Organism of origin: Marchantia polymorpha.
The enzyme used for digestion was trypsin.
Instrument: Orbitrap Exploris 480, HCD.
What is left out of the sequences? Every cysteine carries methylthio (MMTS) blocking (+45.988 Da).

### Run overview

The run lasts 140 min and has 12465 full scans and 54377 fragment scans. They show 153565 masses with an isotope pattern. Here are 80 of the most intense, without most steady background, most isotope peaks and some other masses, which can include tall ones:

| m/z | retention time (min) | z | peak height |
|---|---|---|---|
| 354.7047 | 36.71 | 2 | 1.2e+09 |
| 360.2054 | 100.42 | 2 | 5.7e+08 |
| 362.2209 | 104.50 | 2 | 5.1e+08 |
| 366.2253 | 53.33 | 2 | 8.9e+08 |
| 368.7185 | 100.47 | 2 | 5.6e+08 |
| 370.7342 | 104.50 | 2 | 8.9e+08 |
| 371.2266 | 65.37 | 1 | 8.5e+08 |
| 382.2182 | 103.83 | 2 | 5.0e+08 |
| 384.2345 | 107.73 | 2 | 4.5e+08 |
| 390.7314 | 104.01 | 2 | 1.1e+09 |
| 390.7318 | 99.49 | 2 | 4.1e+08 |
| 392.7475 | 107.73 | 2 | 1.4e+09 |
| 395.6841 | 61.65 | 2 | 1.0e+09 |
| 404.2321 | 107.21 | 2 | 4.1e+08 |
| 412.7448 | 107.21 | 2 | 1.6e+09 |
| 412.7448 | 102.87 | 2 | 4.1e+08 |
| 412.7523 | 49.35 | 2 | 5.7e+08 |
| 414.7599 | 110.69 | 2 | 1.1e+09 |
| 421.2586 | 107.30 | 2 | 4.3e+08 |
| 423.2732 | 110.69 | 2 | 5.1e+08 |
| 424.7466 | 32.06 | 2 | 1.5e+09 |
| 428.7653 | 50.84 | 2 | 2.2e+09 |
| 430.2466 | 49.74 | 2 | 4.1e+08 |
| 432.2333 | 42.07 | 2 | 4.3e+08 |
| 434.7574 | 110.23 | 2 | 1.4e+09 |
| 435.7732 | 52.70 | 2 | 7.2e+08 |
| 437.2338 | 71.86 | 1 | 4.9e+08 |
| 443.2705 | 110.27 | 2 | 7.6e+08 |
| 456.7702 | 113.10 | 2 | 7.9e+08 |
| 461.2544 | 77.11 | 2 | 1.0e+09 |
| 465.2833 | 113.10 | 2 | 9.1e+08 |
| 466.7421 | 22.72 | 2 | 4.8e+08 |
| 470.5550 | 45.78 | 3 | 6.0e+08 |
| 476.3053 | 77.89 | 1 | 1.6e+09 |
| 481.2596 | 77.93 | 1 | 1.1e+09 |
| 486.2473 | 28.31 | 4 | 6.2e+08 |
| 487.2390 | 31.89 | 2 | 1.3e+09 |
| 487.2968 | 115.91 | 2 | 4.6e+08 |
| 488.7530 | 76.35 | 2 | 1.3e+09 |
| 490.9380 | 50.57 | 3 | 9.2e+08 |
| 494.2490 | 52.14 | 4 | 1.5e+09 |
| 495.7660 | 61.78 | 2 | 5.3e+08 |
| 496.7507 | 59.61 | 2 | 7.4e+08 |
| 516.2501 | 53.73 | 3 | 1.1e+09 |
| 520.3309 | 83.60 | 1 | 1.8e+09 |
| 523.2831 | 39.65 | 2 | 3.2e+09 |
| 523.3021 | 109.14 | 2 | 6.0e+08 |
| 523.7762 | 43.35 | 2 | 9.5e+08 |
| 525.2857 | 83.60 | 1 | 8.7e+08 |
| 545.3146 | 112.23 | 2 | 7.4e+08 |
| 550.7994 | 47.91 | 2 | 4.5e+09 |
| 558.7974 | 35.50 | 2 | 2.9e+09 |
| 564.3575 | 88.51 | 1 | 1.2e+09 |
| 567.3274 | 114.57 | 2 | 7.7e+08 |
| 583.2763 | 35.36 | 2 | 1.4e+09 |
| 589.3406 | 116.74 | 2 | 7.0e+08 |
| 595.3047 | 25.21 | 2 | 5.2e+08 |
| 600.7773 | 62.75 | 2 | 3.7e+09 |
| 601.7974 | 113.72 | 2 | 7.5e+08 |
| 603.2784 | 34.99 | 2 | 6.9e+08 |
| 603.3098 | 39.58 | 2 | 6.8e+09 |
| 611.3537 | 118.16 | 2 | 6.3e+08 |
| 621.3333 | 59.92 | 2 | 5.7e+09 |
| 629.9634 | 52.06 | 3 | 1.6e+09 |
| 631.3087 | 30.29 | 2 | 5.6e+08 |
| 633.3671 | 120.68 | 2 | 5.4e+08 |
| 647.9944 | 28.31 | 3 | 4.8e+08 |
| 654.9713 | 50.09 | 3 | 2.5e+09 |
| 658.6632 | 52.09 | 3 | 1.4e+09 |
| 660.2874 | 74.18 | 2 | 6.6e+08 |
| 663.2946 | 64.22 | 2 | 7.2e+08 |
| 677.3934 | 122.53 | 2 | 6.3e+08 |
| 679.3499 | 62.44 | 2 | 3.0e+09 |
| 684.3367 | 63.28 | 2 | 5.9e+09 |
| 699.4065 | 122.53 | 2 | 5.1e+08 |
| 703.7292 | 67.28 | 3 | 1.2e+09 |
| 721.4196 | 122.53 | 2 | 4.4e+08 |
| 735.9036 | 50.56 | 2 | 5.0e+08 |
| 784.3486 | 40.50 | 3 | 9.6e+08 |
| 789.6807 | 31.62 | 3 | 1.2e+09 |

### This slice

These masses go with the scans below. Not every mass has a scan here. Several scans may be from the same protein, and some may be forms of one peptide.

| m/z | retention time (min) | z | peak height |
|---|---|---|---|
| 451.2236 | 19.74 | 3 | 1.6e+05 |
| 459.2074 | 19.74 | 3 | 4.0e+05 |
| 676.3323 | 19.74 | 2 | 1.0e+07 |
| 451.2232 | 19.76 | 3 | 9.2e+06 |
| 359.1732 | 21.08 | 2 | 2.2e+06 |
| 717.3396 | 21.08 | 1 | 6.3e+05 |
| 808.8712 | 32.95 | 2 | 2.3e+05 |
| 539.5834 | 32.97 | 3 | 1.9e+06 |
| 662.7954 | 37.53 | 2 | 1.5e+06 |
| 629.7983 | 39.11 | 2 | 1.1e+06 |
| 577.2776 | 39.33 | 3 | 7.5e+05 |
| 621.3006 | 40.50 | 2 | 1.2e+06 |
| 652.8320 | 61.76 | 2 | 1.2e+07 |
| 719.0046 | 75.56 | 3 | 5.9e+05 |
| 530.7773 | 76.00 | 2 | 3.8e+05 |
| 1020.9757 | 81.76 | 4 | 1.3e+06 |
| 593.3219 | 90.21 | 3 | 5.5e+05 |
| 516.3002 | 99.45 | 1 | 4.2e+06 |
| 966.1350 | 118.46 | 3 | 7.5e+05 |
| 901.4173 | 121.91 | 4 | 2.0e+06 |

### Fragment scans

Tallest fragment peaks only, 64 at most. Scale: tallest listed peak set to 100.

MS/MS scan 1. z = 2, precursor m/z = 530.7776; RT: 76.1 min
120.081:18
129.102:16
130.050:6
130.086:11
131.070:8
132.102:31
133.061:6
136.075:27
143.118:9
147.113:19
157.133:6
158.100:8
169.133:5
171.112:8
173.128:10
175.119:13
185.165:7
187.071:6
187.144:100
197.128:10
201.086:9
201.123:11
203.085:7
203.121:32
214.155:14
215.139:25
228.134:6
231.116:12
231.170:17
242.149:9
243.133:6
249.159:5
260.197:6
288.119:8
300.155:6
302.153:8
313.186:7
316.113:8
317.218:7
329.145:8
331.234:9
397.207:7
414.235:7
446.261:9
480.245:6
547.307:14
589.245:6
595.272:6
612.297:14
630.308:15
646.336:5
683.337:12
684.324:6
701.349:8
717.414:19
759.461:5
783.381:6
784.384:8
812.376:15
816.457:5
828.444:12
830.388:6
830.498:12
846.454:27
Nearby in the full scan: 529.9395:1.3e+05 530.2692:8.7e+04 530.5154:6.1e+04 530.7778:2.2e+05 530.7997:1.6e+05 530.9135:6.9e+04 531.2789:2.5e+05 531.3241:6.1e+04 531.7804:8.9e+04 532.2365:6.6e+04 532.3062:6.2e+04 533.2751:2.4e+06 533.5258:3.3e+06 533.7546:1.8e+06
Sequence: QIATTDAEVL
Probability correct: 0.99
Next best: nothing close
Protein: Uncharacterized protein (MARPO_0081s0068, A0A2R6WKH0)
Assignments: y1 at 132.10, y2 at 231.17, b8-H2O at 812.38, b6 at 630.31, a2 at 214.16, b6-H2O at 612.30, b7-H2O at 683.34, b2 at 242.15, b7 at 701.35, int. TDA at 288.12, int. DAE at 316.11, b4-NH3 at 397.21, b3 at 313.19, b4 at 414.24, b8 at 830.39, int. AEV at 300.16, b7-NH3 at 684.32

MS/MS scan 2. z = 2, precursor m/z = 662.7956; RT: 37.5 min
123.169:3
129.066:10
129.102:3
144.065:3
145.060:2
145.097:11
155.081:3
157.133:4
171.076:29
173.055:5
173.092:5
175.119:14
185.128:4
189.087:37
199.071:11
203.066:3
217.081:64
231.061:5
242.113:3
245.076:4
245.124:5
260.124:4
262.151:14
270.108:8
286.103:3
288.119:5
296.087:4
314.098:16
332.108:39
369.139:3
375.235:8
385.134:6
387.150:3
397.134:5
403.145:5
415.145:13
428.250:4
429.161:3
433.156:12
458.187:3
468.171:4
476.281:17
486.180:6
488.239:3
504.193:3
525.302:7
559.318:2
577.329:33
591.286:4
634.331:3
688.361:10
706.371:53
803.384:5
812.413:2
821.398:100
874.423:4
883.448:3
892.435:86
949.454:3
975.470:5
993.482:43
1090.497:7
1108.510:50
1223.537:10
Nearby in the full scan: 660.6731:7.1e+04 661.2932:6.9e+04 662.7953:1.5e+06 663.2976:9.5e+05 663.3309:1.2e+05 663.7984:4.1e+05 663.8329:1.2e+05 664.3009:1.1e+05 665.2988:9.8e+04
Sequence: TDDTADETTLSR
Probability correct: 0.99
Next best: nothing close
Protein: Uncharacterized protein (MARPO_0081s0068, A0A2R6WKH0)
Assignments: y7 at 821.40, y8 at 892.44, b2 at 217.08, y6 at 706.37, y10 at 1108.51, y9 at 993.48, b3 at 332.11, a2 at 189.09, y5 at 577.33, y4 at 476.28, b3-H2O at 314.10, y1 at 175.12, y2 at 262.15, b4-H2O at 415.15, b4 at 433.16, int. TA-CO at 145.10, b2-H2O at 199.07, y11 at 1223.54, y6-H2O at 688.36, int. DTA-H2O at 270.11, y3 at 375.24, y10-H2O at 1090.50, b5-H2O at 486.18, y7-H2O at 803.38, int. DD at 231.06, int. DDTA at 403.15, y9-H2O at 975.47, int. TA at 173.09, y2-NH3 at 245.12, int. DTA at 288.12, y8-H2O at 874.42, int. DE at 245.08, int. DD-CO at 203.07, int. TA-H2O at 155.08, y9-H2O++ at 488.24, b5 at 504.19, y5-H2O at 559.32

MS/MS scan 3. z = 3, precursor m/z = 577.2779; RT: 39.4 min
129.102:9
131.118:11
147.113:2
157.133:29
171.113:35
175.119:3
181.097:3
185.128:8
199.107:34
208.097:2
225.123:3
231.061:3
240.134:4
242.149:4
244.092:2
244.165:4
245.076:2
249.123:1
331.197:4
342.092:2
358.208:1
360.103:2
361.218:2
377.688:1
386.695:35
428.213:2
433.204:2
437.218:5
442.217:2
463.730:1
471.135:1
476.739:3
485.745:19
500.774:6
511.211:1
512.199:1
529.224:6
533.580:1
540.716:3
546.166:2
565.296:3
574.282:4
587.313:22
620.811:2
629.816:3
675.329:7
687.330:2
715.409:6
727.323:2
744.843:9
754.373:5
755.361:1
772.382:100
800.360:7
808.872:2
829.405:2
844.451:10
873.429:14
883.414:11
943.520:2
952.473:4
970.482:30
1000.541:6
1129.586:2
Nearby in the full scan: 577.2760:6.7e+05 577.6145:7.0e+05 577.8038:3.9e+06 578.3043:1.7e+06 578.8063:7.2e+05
Sequence: LQDDEEGVEKPEVSR
Probability correct: 0.99
Next best: nothing close
Protein: Uncharacterized protein (MARPO_0081s0068, A0A2R6WKH0)
Assignments: y5 at 587.31, y7 at 844.45, y13++ at 744.84, y14-NH3++ at 800.36, y9 at 1000.54, y6 at 715.41, y9++ at 500.77, b2 at 242.15, y1 at 175.12, b2-NH3 at 225.12, y11++ at 629.82, y10++ at 565.30, y3 at 361.22, y10 at 1129.59, y12++ at 687.33, y8 at 943.52, y14++ at 808.87, y11-H2O++ at 620.81, y6++ at 358.21

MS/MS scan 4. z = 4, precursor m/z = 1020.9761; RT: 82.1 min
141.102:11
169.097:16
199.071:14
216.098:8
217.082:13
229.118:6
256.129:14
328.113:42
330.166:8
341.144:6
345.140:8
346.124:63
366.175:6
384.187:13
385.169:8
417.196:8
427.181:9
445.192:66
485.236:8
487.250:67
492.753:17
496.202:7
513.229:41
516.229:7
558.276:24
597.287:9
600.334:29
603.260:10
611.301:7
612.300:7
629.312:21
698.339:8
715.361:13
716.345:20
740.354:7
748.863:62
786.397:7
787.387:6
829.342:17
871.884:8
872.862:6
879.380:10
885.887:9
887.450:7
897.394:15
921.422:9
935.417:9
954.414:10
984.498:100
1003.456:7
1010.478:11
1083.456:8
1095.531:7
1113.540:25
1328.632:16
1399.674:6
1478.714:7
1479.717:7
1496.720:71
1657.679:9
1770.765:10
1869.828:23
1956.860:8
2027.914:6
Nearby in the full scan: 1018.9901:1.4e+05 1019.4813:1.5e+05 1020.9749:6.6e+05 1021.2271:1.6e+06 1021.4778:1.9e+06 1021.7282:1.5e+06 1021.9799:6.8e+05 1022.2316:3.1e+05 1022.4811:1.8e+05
Sequence: DTEVIASPPTTAEQNDEKDTDDIVPASQEPTADLPQDK
Probability correct: 0.90
Next best: nothing close
Protein: Uncharacterized protein (MARPO_0081s0068, A0A2R6WKH0)
Assignments: y9 at 984.50, y14 at 1496.72, y4 at 487.25, b4 at 445.19, b3 at 346.12, y14++ at 748.86, b3-H2O at 328.11, int. PASQE at 513.23, y5 at 600.33, y10 at 1113.54, b5 at 558.28, b6 at 629.31, b7 at 716.35, y9++ at 492.75, int. PA at 169.10, y12 at 1328.63, b2-H2O at 199.07, int. ASP at 256.13, y6 at 715.36, int. PASQ at 384.19, b2 at 217.08, int. PA-CO at 141.10, b4-H2O at 427.18, int. PPTTAE at 597.29, a4 at 417.20, int. SQE at 345.14, int. PTAD at 385.17, b7-H2O at 698.34, int. SQ at 216.10, int. TEV at 330.17, y7 at 786.40, y11-H2O++ at 612.30, y14-H2O isotope at 1479.72, y10-H2O at 1095.53, b6-H2O at 611.30, y14-NH3++ at 740.35, y14-H2O at 1478.71, y8 at 887.45, int. EV at 229.12, int. PQD at 341.14, y13 at 1399.67

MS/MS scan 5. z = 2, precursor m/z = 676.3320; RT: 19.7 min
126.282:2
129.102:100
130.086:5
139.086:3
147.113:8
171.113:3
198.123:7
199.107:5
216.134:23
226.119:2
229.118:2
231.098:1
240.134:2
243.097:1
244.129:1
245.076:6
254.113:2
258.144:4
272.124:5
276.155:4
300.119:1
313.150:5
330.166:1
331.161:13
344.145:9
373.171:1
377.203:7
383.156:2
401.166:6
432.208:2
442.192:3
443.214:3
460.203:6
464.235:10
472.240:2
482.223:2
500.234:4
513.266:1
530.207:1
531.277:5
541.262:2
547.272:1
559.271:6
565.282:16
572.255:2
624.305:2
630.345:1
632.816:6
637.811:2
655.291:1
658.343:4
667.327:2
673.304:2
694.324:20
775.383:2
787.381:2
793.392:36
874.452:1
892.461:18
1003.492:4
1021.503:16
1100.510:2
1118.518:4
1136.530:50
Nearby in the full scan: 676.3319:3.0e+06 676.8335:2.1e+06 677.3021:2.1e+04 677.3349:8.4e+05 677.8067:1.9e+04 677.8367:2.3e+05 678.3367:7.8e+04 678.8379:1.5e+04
Sequence: SKDEVVETSTEK
Probability correct: 0.99
Next best: nothing close
Protein: Uncharacterized protein (MARPO_0081s0068, A0A2R6WKH0)
Assignments: y1-H2O at 129.10, y10 at 1136.53, y7 at 793.39, b2 at 216.13, y6 at 694.32, y8 at 892.46, y9 at 1021.50, y5 at 565.28, b3 at 331.16, y4 at 464.24, int. DEV at 344.15, y1 at 147.11, b2-H2O at 198.12, y3 at 377.20, b4 at 460.20, b5 at 559.27, y11++ at 632.82, int. DE at 245.08, y1-NH3 at 130.09, a5 at 531.28, b3-H2O at 313.15, b2-NH3 at 199.11, y10-H2O at 1118.52, y2-H2O at 258.14, y2 at 276.16, b6 at 658.34, y9-H2O at 1003.49, int. DEVV at 443.21, b4-H2O at 442.19, y7-H2O at 775.38, int. EV at 229.12, b5-H2O at 541.26, prec-H2O++ at 667.33, int. KDEV at 472.24, a4 at 432.21, y11-NH3++ at 624.31, b7 at 787.38, y5-H2O at 547.27, int. VET at 330.17, int. ET at 231.10, int. KD at 244.13, a6 at 630.35, y8-H2O at 874.45, int. KDE at 373.17

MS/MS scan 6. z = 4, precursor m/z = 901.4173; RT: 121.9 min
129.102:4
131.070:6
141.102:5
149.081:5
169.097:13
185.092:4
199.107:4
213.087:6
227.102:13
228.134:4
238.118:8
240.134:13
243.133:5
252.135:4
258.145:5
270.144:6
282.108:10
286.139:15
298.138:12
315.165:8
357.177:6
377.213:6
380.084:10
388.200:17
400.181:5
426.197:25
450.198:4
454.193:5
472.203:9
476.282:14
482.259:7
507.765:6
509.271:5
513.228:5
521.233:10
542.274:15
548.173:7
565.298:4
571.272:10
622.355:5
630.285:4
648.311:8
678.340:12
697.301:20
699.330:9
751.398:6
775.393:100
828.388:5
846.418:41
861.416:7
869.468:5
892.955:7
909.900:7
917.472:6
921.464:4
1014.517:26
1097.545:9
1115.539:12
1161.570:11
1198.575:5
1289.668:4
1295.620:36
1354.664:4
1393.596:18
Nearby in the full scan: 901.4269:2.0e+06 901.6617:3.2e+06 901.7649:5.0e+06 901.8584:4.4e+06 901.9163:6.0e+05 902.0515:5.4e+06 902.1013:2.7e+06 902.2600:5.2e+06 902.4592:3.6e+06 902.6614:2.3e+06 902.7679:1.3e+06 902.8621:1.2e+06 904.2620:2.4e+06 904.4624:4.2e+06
Sequence: DGLADVQFPATPAALETSPEAQPDS(+79.97)PAAPSDVTTR
Probability correct: 0.99
Next best: nothing close
Protein: Uncharacterized protein (MARPO_0081s0068, A0A2R6WKH0)
Assignments: y7 at 775.39, y13-H3PO4 at 1295.62, y10 at 1014.52, int. PEAQ at 426.20, y13++ at 697.30, y13 at 1393.60, y7++ at 388.20, y11-H3PO4++ at 542.27, b3 at 286.14, y4 at 476.28, int. PE at 227.10, int. PA at 169.10, int. PAA at 240.13, b11 at 1115.54, int. PEA at 298.14, y6 at 678.34, int. PDS(+79.97) at 380.08, b6 at 571.27, b5 at 472.20, b7 at 699.33, y13-H3PO4++ at 648.31, int. PAALE at 482.26, int. PDS(+79.97)PA at 548.17, y17++ at 909.90, b4 at 357.18, y9 at 917.47, int. PAT at 270.14, y10++ at 507.77, y3 at 377.21, int. PD at 213.09, int. PA-CO at 141.10, int. PATPAA at 509.27, a3 at 258.15, b5-H2O at 454.19, b8-H2O at 828.39, y12-H3PO4 at 1198.58, int. LE at 243.13, int. SP at 185.09, b14 at 1354.66, int. PAT-H2O at 252.14, int. TP at 199.11, int. VQ at 228.13

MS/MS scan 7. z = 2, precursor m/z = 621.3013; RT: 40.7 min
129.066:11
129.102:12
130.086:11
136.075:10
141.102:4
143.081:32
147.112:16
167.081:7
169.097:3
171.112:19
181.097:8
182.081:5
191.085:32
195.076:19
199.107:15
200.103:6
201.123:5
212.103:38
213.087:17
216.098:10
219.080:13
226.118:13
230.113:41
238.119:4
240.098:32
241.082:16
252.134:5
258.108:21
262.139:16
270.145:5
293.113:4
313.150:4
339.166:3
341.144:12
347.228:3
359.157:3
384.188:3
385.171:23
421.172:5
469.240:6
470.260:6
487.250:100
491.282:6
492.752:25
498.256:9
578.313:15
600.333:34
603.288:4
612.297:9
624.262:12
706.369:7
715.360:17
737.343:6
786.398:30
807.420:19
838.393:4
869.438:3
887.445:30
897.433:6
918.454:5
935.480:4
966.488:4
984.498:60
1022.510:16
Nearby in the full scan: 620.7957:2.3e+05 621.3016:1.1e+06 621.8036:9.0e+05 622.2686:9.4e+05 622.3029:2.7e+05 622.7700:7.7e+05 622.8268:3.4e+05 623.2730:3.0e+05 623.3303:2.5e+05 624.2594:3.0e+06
Compared with scan 4, the neutral mass is about 2839.29 Da lighter. The peaks in common include that scan's y4, y5, y6, y7, y8, y9 and y9++.
Sequence: QEPTADLPQDK
Probability correct: 0.99
Next best: nothing close
Protein: Uncharacterized protein (MARPO_0081s0068, A0A2R6WKH0)
Assignments: y4 at 487.25, y9 at 984.50, a2 at 230.11, y5 at 600.33, b2-H2O at 240.10, y7 at 786.40, y8 at 887.45, y9++ at 492.75, int. PTAD at 385.17, b2 at 258.11, int. PT-CO at 171.11, y6 at 715.36, y2 at 262.14, y1 at 147.11, b2-NH3 at 241.08, int. PT at 199.11, int. PQ at 226.12, int. PQD at 341.14, b6-H2O at 624.26, y1-H2O at 129.10, y1-NH3 at 130.09, prec-H2O++ at 612.30, int. PTADL at 498.26, int. PT-H2O at 181.10, y4-H2O at 469.24, b7-H2O at 737.34, int. PTA-H2O at 252.13, int. PTA at 270.15, y9-H2O at 966.49, y8-H2O at 869.44

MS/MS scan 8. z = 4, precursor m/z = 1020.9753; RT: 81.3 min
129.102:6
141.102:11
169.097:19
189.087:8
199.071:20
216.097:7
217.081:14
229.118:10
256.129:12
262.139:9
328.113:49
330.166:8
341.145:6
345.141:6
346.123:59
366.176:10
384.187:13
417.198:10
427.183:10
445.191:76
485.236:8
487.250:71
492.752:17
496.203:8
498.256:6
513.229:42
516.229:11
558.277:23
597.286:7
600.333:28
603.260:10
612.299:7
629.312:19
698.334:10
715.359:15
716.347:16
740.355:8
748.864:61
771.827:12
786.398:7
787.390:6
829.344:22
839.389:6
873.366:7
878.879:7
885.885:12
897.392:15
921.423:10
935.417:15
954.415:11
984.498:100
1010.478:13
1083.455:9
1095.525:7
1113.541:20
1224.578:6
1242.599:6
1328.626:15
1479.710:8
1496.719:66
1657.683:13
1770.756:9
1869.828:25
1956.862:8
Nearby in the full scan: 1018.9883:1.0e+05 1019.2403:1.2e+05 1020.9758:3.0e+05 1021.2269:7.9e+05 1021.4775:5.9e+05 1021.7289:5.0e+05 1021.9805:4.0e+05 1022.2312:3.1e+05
The same precursor as scan 4. Recurring here: scan 4's y6, y7, y9, y9++, y10, y12, y14 and y14++.
Sequence: DTEVIASPPTTAEQNDEKDTDDIVPASQEPTADLPQDK
Probability correct: 0.90
Next best: nothing close
Protein: Uncharacterized protein (MARPO_0081s0068, A0A2R6WKH0)
Assignments: y9 at 984.50, b4 at 445.19, y4 at 487.25, y14 at 1496.72, y14++ at 748.86, b3 at 346.12, b3-H2O at 328.11, int. PASQE at 513.23, y5 at 600.33, b5 at 558.28, y10 at 1113.54, b2-H2O at 199.07, b6 at 629.31, int. PA at 169.10, y9++ at 492.75, b7 at 716.35, y6 at 715.36, y12 at 1328.63, b2 at 217.08, int. PASQ at 384.19, int. ASP at 256.13, int. PA-CO at 141.10, int. EV at 229.12, b7-H2O at 698.33, b4-H2O at 427.18, a4 at 417.20, y2 at 262.14, y14-NH3++ at 740.36, a2 at 189.09, int. TEV at 330.17, int. SQ at 216.10, y11-H2O++ at 612.30, y7 at 786.40, int. PPTTAE at 597.29, y10-H2O at 1095.53, int. PQD at 341.15, int. PTADL at 498.26, y1-H2O at 129.10, y11-NH3 at 1224.58, int. SQE at 345.14

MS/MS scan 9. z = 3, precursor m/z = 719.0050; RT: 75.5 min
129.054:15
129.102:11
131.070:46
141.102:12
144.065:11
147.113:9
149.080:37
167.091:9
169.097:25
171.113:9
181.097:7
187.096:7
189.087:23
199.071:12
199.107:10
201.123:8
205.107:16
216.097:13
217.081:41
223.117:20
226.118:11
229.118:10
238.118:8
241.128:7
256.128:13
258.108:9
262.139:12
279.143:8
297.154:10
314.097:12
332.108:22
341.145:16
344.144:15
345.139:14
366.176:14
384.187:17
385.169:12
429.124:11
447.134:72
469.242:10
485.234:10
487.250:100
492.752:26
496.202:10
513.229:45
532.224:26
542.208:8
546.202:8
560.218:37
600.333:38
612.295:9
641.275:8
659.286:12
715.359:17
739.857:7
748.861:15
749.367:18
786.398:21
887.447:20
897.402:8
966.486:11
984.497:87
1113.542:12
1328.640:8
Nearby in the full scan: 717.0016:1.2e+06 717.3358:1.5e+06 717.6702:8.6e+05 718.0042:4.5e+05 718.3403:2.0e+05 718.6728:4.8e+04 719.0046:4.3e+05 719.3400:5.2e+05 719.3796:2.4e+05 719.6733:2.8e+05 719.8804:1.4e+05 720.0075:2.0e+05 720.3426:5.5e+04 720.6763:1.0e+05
Compared with scan 7, the neutral mass is about 913.41 Da heavier. Shared peaks include scan 7's y2, y4, y5, y6, y7, y8, y9 and y9++.
Sequence: DTDDIVPASQEPTADLPQDK
Probability correct: 0.99
Next best: nothing close
Protein: Uncharacterized protein (MARPO_0081s0068, A0A2R6WKH0)
Assignments: y4 at 487.25, y9 at 984.50, b4 at 447.13, int. PASQE at 513.23, b2 at 217.08, y5 at 600.33, b5 at 560.22, a5 at 532.22, y9++ at 492.75, int. PA at 169.10, a2 at 189.09, b3 at 332.11, y7 at 786.40, y8 at 887.45, y14++ isotope at 749.37, int. PASQ at 384.19, y6 at 715.36, int. PQD at 341.15, int. DDI at 344.14, y14++ at 748.86, int. SQE at 345.14, int. SQ at 216.10, int. PAS at 256.13, y10 at 1113.54, b2-H2O at 199.07, int. PA-CO at 141.10, y2 at 262.14, b3-H2O at 314.10, b6 at 659.29, int. PTAD at 385.17, int. PQ at 226.12, b4-H2O at 429.12, y1-H2O at 129.10, y9-H2O at 966.49, y4-H2O at 469.24, int. DI at 229.12, int. PT at 199.11, y11-H2O++ at 612.30, int. PT-CO at 171.11, int. QE at 258.11, y1 at 147.11, int. PAS-H2O at 238.12, y12 at 1328.64, b6-H2O at 641.28, b5-H2O at 542.21, int. DI-CO at 201.12, int. PT-H2O at 181.10, y14-H2O++ at 739.86

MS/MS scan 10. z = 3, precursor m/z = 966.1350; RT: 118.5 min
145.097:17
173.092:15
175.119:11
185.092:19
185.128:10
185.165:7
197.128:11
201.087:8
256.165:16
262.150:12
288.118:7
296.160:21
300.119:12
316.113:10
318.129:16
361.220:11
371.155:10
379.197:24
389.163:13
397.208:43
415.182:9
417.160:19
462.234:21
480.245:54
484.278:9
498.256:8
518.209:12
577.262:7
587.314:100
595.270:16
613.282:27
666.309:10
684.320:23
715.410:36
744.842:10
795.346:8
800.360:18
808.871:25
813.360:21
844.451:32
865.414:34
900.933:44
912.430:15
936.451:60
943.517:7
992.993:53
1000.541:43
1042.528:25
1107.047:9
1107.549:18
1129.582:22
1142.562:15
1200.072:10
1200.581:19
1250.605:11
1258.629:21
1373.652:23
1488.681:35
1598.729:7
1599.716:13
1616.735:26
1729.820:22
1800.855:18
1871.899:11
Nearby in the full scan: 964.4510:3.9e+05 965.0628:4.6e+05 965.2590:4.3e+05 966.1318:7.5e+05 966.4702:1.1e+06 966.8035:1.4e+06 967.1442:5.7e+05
Against scan 3, the neutral mass is about 1166.57 Da heavier. Shared peaks include that scan's y5, y6, y7, y8, y9, y10, y13++ and y14++.
Sequence: (-17.03)-QIATTDAEVLAALQDDEEGVEKPEVSR
Probability correct: 0.99
Next best: nothing close
Protein: Uncharacterized protein (MARPO_0081s0068, A0A2R6WKH0)
Assignments: y5 at 587.31, y17++ at 936.45, b5-H2O at 480.25, y18++ at 992.99, y16++ at 900.93, y9 at 1000.54, b4 at 397.21, y6 at 715.41, y13 at 1488.68, y15++ at 865.41, y7 at 844.45, b6 at 613.28, y14 at 1616.74, y14++ at 808.87, y19++ at 1042.53, b4-H2O at 379.20, b7 at 684.32, y12 at 1373.65, y15 at 1729.82, y10 at 1129.58, y11 at 1258.63, b3 at 296.16, b8 at 813.36, int. TDAE at 417.16, y22++ isotope at 1200.58, y14-NH3++ at 800.36, y20++ isotope at 1107.55, y16 at 1800.86, int. AT-CO at 145.10, int. TTD at 318.13, int. LAA at 256.17, b6-H2O at 595.27, b9 at 912.43, y21++ at 1142.56, int. AT at 173.09, int. ATTD at 389.16, y14-NH3 at 1599.72, y2 at 262.15, int. TTD-H2O at 300.12, y3 at 361.22, y23++ at 1250.61, y17 at 1871.90, y1 at 175.12, a2 at 197.13, y22++ at 1200.07, y13++ at 744.84, b7-H2O at 666.31, int. IA at 185.13, int. DAE at 316.11, y20++ at 1107.05, int. DAEV at 415.18, b8-H2O at 795.35, b5 at 498.26, int. AE at 201.09, y14-H2O at 1598.73, int. TDA at 288.12, y8 at 943.52

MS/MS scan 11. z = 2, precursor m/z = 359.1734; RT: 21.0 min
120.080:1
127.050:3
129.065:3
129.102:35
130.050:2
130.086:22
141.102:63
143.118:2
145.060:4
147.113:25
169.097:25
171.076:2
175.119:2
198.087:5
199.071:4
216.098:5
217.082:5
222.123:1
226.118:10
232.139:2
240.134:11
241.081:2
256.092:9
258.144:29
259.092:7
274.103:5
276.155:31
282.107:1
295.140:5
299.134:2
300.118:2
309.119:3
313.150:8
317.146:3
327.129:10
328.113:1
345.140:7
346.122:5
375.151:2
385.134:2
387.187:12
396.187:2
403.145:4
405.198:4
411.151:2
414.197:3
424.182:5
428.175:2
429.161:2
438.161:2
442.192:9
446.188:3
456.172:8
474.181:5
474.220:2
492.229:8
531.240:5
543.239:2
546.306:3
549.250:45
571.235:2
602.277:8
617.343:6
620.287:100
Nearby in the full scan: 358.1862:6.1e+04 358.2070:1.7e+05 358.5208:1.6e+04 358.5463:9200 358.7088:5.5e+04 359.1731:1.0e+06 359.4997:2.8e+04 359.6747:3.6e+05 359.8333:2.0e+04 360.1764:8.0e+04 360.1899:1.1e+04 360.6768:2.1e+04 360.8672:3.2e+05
Sequence: PAGSEEK
Probability correct: 0.99
Next best: nothing close
Protein: Uncharacterized protein (MARPO_0081s0068, A0A2R6WKH0)
Assignments: y6 at 620.29, a2 at 141.10, y5 at 549.25, y1-H2O at 129.10, y2 at 276.16, y2-H2O at 258.14, y1 at 147.11, b2 at 169.10, y1-NH3 at 130.09, y3-H2O at 387.19, b3 at 226.12, b5 at 442.19, int. GSE-H2O at 256.09, y4 at 492.23, b4 at 313.15, y6-H2O at 602.28, int. EE at 259.09, int. AGSE at 345.14, int. GSE at 274.10, y5-H2O at 531.24, int. AGS at 216.10, int. SEE at 346.12, b5-H2O at 424.18, b4-H2O at 295.14, int. SE at 217.08, int. AGS-H2O at 198.09, int. SE-H2O at 199.07, y3 at 405.20, int. GSEE at 403.15, int. GS at 145.06, int. GS-H2O at 127.05, a5 at 414.20, int. AG at 129.07, int. EE-H2O at 241.08, b6 at 571.24, y4-H2O at 474.22, a6 at 543.24, int. SEE-H2O at 328.11

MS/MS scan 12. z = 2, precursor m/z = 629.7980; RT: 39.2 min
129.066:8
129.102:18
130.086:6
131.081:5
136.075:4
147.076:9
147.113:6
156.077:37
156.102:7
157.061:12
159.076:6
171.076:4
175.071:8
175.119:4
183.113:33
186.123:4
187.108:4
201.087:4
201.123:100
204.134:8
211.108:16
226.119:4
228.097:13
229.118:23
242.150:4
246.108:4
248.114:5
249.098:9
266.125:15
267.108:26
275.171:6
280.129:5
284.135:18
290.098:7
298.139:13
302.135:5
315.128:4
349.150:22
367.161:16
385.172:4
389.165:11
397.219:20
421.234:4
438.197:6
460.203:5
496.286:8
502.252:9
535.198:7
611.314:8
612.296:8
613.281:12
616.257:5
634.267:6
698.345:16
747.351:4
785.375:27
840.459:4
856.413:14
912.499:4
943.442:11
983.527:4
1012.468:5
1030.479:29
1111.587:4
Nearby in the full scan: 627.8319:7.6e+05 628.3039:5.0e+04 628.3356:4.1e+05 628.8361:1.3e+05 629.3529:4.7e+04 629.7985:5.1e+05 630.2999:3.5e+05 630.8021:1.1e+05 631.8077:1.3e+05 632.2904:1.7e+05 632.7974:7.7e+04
Sequence: EVSSASSDVIQH
Probability correct: 0.99
Next best: nothing close
Protein: Uncharacterized protein (MARPO_0081s0068, A0A2R6WKH0)
Assignments: a2 at 201.12, y1 at 156.08, y10 at 1030.48, y7 at 785.38, y2-NH3 at 267.11, b2 at 229.12, y3 at 397.22, y2 at 284.14, y6 at 698.35, b2-H2O at 211.11, y2-H2O at 266.13, y8 at 856.41, b3-H2O at 298.14, int. SSA-H2O at 228.10, int. SS-H2O at 157.06, y9 at 943.44, int. SSDV at 389.17, int. SS-CO at 147.08, y4 at 496.29, int. SS at 175.07, y5 at 611.31, int. SSD at 290.10, int. SA at 159.08, int. SDV at 302.14, int. SA-CO at 131.08, y10-H2O at 1012.47, int. SSA at 246.11, int. IQ at 242.15, int. VS at 187.11, b4-H2O at 385.17

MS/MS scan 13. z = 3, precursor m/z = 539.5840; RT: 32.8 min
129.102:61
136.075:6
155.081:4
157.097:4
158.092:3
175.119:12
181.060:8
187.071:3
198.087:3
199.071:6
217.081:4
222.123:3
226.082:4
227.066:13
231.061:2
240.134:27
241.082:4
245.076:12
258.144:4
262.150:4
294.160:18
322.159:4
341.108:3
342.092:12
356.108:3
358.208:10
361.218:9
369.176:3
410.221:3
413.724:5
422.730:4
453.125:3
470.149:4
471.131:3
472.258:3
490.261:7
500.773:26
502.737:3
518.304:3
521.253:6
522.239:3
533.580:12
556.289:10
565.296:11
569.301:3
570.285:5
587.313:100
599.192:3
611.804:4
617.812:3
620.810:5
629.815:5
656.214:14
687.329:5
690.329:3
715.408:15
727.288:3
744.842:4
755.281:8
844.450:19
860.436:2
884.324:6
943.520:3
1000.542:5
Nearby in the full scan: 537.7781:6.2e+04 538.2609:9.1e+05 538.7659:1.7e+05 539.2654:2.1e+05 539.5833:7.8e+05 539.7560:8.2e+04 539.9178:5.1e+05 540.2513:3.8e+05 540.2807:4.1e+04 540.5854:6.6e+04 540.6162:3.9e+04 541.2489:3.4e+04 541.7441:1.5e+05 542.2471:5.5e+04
Relative to scan 3, the neutral mass is about 113.08 Da lighter. Shared peaks include that scan's y7, y8, y9, y9++, y10++, y11++, y12++ and y13++.
Sequence: QDDEEGVEKPEVSR
Probability correct: 0.99
Next best: nothing close
Protein: Uncharacterized protein (MARPO_0081s0068, A0A2R6WKH0)
Assignments: y5 at 587.31, int. GV-CO at 129.10, int. EK-H2O at 240.13, y9++ at 500.77, y7 at 844.45, y5++ at 294.16, y6 at 715.41, b6-H2O at 656.21, b2-NH3 at 227.07, y1 at 175.12, int. DE at 245.08, b3-NH3 at 342.09, prec-H2O+++ at 533.58, y10++ at 565.30, y10-H2O++ at 556.29, y6++ at 358.21, y3 at 361.22, b7-H2O at 755.28, y4 at 490.26, b8-H2O at 884.32, y12++ at 687.33, y11-H2O++ at 620.81, y11++ at 629.82, y9 at 1000.54, y5-NH3 at 570.29, y7-H2O++ at 413.72, int. DE-CO at 217.08, y7++ at 422.73, y13++ at 744.84, int. GV at 157.10, y2 at 262.15, b4-H2O at 470.15, b2-H2O at 226.08, int. EK at 258.14, b3-H2O at 341.11, y8++ at 472.26, b4-NH3 at 471.13, y8 at 943.52, b5-H2O at 599.19, int. EG at 187.07, y1-NH3 at 158.09, y5-H2O at 569.30, int. DD at 231.06

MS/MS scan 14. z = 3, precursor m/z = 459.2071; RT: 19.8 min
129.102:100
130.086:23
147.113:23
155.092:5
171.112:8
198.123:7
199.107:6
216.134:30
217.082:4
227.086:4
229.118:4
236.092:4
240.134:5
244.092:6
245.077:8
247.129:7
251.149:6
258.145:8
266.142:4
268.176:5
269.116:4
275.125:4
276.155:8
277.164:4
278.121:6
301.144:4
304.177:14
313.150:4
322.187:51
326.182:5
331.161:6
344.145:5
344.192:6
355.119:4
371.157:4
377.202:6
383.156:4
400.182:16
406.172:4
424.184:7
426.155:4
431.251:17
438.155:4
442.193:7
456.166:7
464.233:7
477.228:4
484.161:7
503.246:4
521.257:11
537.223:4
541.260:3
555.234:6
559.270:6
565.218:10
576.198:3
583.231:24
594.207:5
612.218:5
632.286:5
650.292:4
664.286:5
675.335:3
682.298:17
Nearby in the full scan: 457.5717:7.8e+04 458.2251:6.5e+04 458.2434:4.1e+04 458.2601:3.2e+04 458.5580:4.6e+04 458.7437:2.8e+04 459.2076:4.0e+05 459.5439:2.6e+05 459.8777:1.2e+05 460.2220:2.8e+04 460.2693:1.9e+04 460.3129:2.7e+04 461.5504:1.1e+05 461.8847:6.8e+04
Compared with scan 5, the neutral mass is about 23.95 Da heavier. Shared peaks include that scan's b2, b3, y1, y2, y3 and y4. Shifted by that mass: that scan's b4 to 484.16, b5 to 583.23, b6 to 682.30.
Sequence: SKDEVVETSTEK with an aluminium ion in place of three protons (+23.958 Da) (unlocalised)
Probability correct: 0.90
Next best: nothing close
Protein: Uncharacterized protein (MARPO_0081s0068, A0A2R6WKH0)
Assignments: y1-H2O at 129.10, b2 at 216.13, b5 at 583.23, y1-NH3 at 130.09, y1 at 147.11, b6 at 682.30, b5-H2O at 565.22, y2-H2O at 258.15, y2 at 276.16, b4 at 484.16, a4 at 456.17, b2-H2O at 198.12, y4 at 464.23, a5 at 555.23, b3 at 331.16, b2-NH3 at 199.11, y3 at 377.20, b6-H2O at 664.29, b3-H2O at 313.15, b7++ at 406.17

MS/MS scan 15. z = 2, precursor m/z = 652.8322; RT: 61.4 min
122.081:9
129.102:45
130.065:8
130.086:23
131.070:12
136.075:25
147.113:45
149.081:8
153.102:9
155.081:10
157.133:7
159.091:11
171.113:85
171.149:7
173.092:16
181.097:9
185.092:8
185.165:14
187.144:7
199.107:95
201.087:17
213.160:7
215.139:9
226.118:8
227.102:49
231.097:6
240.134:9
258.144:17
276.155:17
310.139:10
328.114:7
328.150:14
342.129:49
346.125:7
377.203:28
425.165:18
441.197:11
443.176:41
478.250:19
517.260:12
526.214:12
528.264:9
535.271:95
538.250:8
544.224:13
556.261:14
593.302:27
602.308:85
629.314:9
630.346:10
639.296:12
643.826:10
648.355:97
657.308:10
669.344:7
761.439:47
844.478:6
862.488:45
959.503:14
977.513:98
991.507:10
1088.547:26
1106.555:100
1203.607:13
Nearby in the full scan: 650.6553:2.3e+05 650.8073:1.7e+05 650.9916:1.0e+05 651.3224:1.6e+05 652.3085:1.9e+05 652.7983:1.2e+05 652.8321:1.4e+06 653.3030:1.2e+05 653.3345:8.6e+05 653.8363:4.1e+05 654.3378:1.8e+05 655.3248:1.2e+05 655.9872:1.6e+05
Sequence: TPEDTILGTTEK
Probability correct: 0.99
Next best: nothing close
Protein: Uncharacterized protein (MARPO_0081s0068, A0A2R6WKH0)
Assignments: y10 at 1106.56, y9 at 977.51, y6 at 648.36, y5 at 535.27, b2 at 199.11, y11++ at 602.31, a2 at 171.11, int. PED at 342.13, int. PE at 227.10, y7 at 761.44, y1-H2O at 129.10, y1 at 147.11, y8 at 862.49, b4 at 443.18, y3 at 377.20, y11-H2O++ at 593.30, y10-H2O at 1088.55, y1-NH3 at 130.09, y4 at 478.25, b4-H2O at 425.17, y2-H2O at 258.14, y2 at 276.16, b3 at 328.15, y9-H2O at 959.50, int. PEDTI at 556.26, y11 at 1203.61, b5 at 544.22, b6-H2O at 639.30, b5-H2O at 526.21, y5-H2O at 517.26, y6-H2O at 630.35, b6 at 657.31, b3-H2O at 310.14, prec-H2O++ at 643.83, a6 at 629.31, b2-H2O at 181.10, int. TI at 215.14, int. EDT at 346.13, int. TI-CO at 187.14, int. EDT-H2O at 328.11, int. PEDTIL at 669.34, int. TE at 231.10, y8-H2O at 844.48

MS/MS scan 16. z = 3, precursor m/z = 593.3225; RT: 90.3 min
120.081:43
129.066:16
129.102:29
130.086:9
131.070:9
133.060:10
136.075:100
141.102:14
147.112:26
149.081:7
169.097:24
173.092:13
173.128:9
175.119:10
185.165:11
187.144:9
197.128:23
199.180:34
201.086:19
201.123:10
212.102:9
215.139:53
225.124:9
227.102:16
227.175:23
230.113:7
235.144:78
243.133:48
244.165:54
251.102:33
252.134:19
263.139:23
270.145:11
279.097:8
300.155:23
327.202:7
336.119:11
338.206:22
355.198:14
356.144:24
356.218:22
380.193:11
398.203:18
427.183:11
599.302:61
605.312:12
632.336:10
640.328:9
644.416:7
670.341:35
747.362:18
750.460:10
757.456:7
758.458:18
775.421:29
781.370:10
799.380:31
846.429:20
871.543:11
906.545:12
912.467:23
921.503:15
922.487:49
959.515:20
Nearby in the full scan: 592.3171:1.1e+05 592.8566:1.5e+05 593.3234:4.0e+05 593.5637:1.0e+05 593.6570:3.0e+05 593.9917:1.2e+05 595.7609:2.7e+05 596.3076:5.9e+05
Sequence: EILLPATQLEAPEEPK
Probability correct: 0.99
Next best: nothing close
Protein: Uncharacterized protein (MARPO_0081s0068, A0A2R6WKH0)
Assignments: y5 at 599.30, y2 at 244.17, a2 at 215.14, b2 at 243.13, y6 at 670.34, y7 at 799.38, y1-H2O at 129.10, y1 at 147.11, int. PEE at 356.14, y5++ at 300.16, y8 at 912.47, b3 at 356.22, b3-H2O at 338.21, int. PAT-H2O at 252.13, int. PATQ at 398.20, y3-H2O at 355.20, int. EAPE at 427.18, int. PAT at 270.15, y7-H2O at 781.37, b2-H2O at 225.12, int. PATQLE at 640.33, y1-NH3 at 130.09

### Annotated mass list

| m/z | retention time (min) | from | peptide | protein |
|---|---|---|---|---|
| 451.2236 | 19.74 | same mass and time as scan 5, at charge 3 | SKDEVVETSTEK | Uncharacterized protein (A0A2R6WKH0) |
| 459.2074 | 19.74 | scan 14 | SKDEVVETSTEK with an aluminium ion in place of three protons (+23.958 Da); the site is not settled | Uncharacterized protein (A0A2R6WKH0) |
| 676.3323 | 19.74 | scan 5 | SKDEVVETSTEK | Uncharacterized protein (A0A2R6WKH0) |
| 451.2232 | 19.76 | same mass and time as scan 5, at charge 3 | SKDEVVETSTEK | Uncharacterized protein (A0A2R6WKH0) |
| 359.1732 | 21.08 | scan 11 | PAGSEEK | Uncharacterized protein (A0A2R6WKH0) |
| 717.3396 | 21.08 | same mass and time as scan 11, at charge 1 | PAGSEEK | Uncharacterized protein (A0A2R6WKH0) |
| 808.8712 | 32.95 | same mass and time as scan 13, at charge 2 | QDDEEGVEKPEVSR | Uncharacterized protein (A0A2R6WKH0) |
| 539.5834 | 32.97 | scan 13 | QDDEEGVEKPEVSR | Uncharacterized protein (A0A2R6WKH0) |
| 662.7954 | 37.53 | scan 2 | TDDTADETTLSR | Uncharacterized protein (A0A2R6WKH0) |
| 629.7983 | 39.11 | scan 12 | EVSSASSDVIQH | Uncharacterized protein (A0A2R6WKH0) |
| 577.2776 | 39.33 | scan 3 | LQDDEEGVEKPEVSR | Uncharacterized protein (A0A2R6WKH0) |
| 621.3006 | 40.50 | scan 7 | QEPTADLPQDK | Uncharacterized protein (A0A2R6WKH0) |
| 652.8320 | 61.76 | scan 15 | TPEDTILGTTEK | Uncharacterized protein (A0A2R6WKH0) |
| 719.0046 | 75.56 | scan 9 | DTDDIVPASQEPTADLPQDK | Uncharacterized protein (A0A2R6WKH0) |
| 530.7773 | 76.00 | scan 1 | QIATTDAEVL | Uncharacterized protein (A0A2R6WKH0) |
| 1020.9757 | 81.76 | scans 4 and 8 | DTEVIASPPTTAEQNDEKDTDDIVPASQEPTADLPQDK | Uncharacterized protein (A0A2R6WKH0) |
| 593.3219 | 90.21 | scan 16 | EILLPATQLEAPEEPK | Uncharacterized protein (A0A2R6WKH0) |
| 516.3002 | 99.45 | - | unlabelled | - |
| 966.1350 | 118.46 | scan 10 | (-17.03)-QIATTDAEVLAALQDDEEGVEKPEVSR | Uncharacterized protein (A0A2R6WKH0) |
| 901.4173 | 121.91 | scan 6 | DGLADVQFPATPAALETSPEAQPDS(+79.97)PAAPSDVTTR | Uncharacterized protein (A0A2R6WKH0) |

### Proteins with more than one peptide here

- Scans 1, 2, 3, 4, 5, 6, 7, 8, 9, 10, 11, 12, 13, 14, 15 and 16: 14 peptides of Uncharacterized protein (MARPO_0081s0068, A0A2R6WKH0). These scans cover residues 464-470, 545-568, 596-607, 614-664, 699-725, 750-787 and 821-832 of its 9934 residues.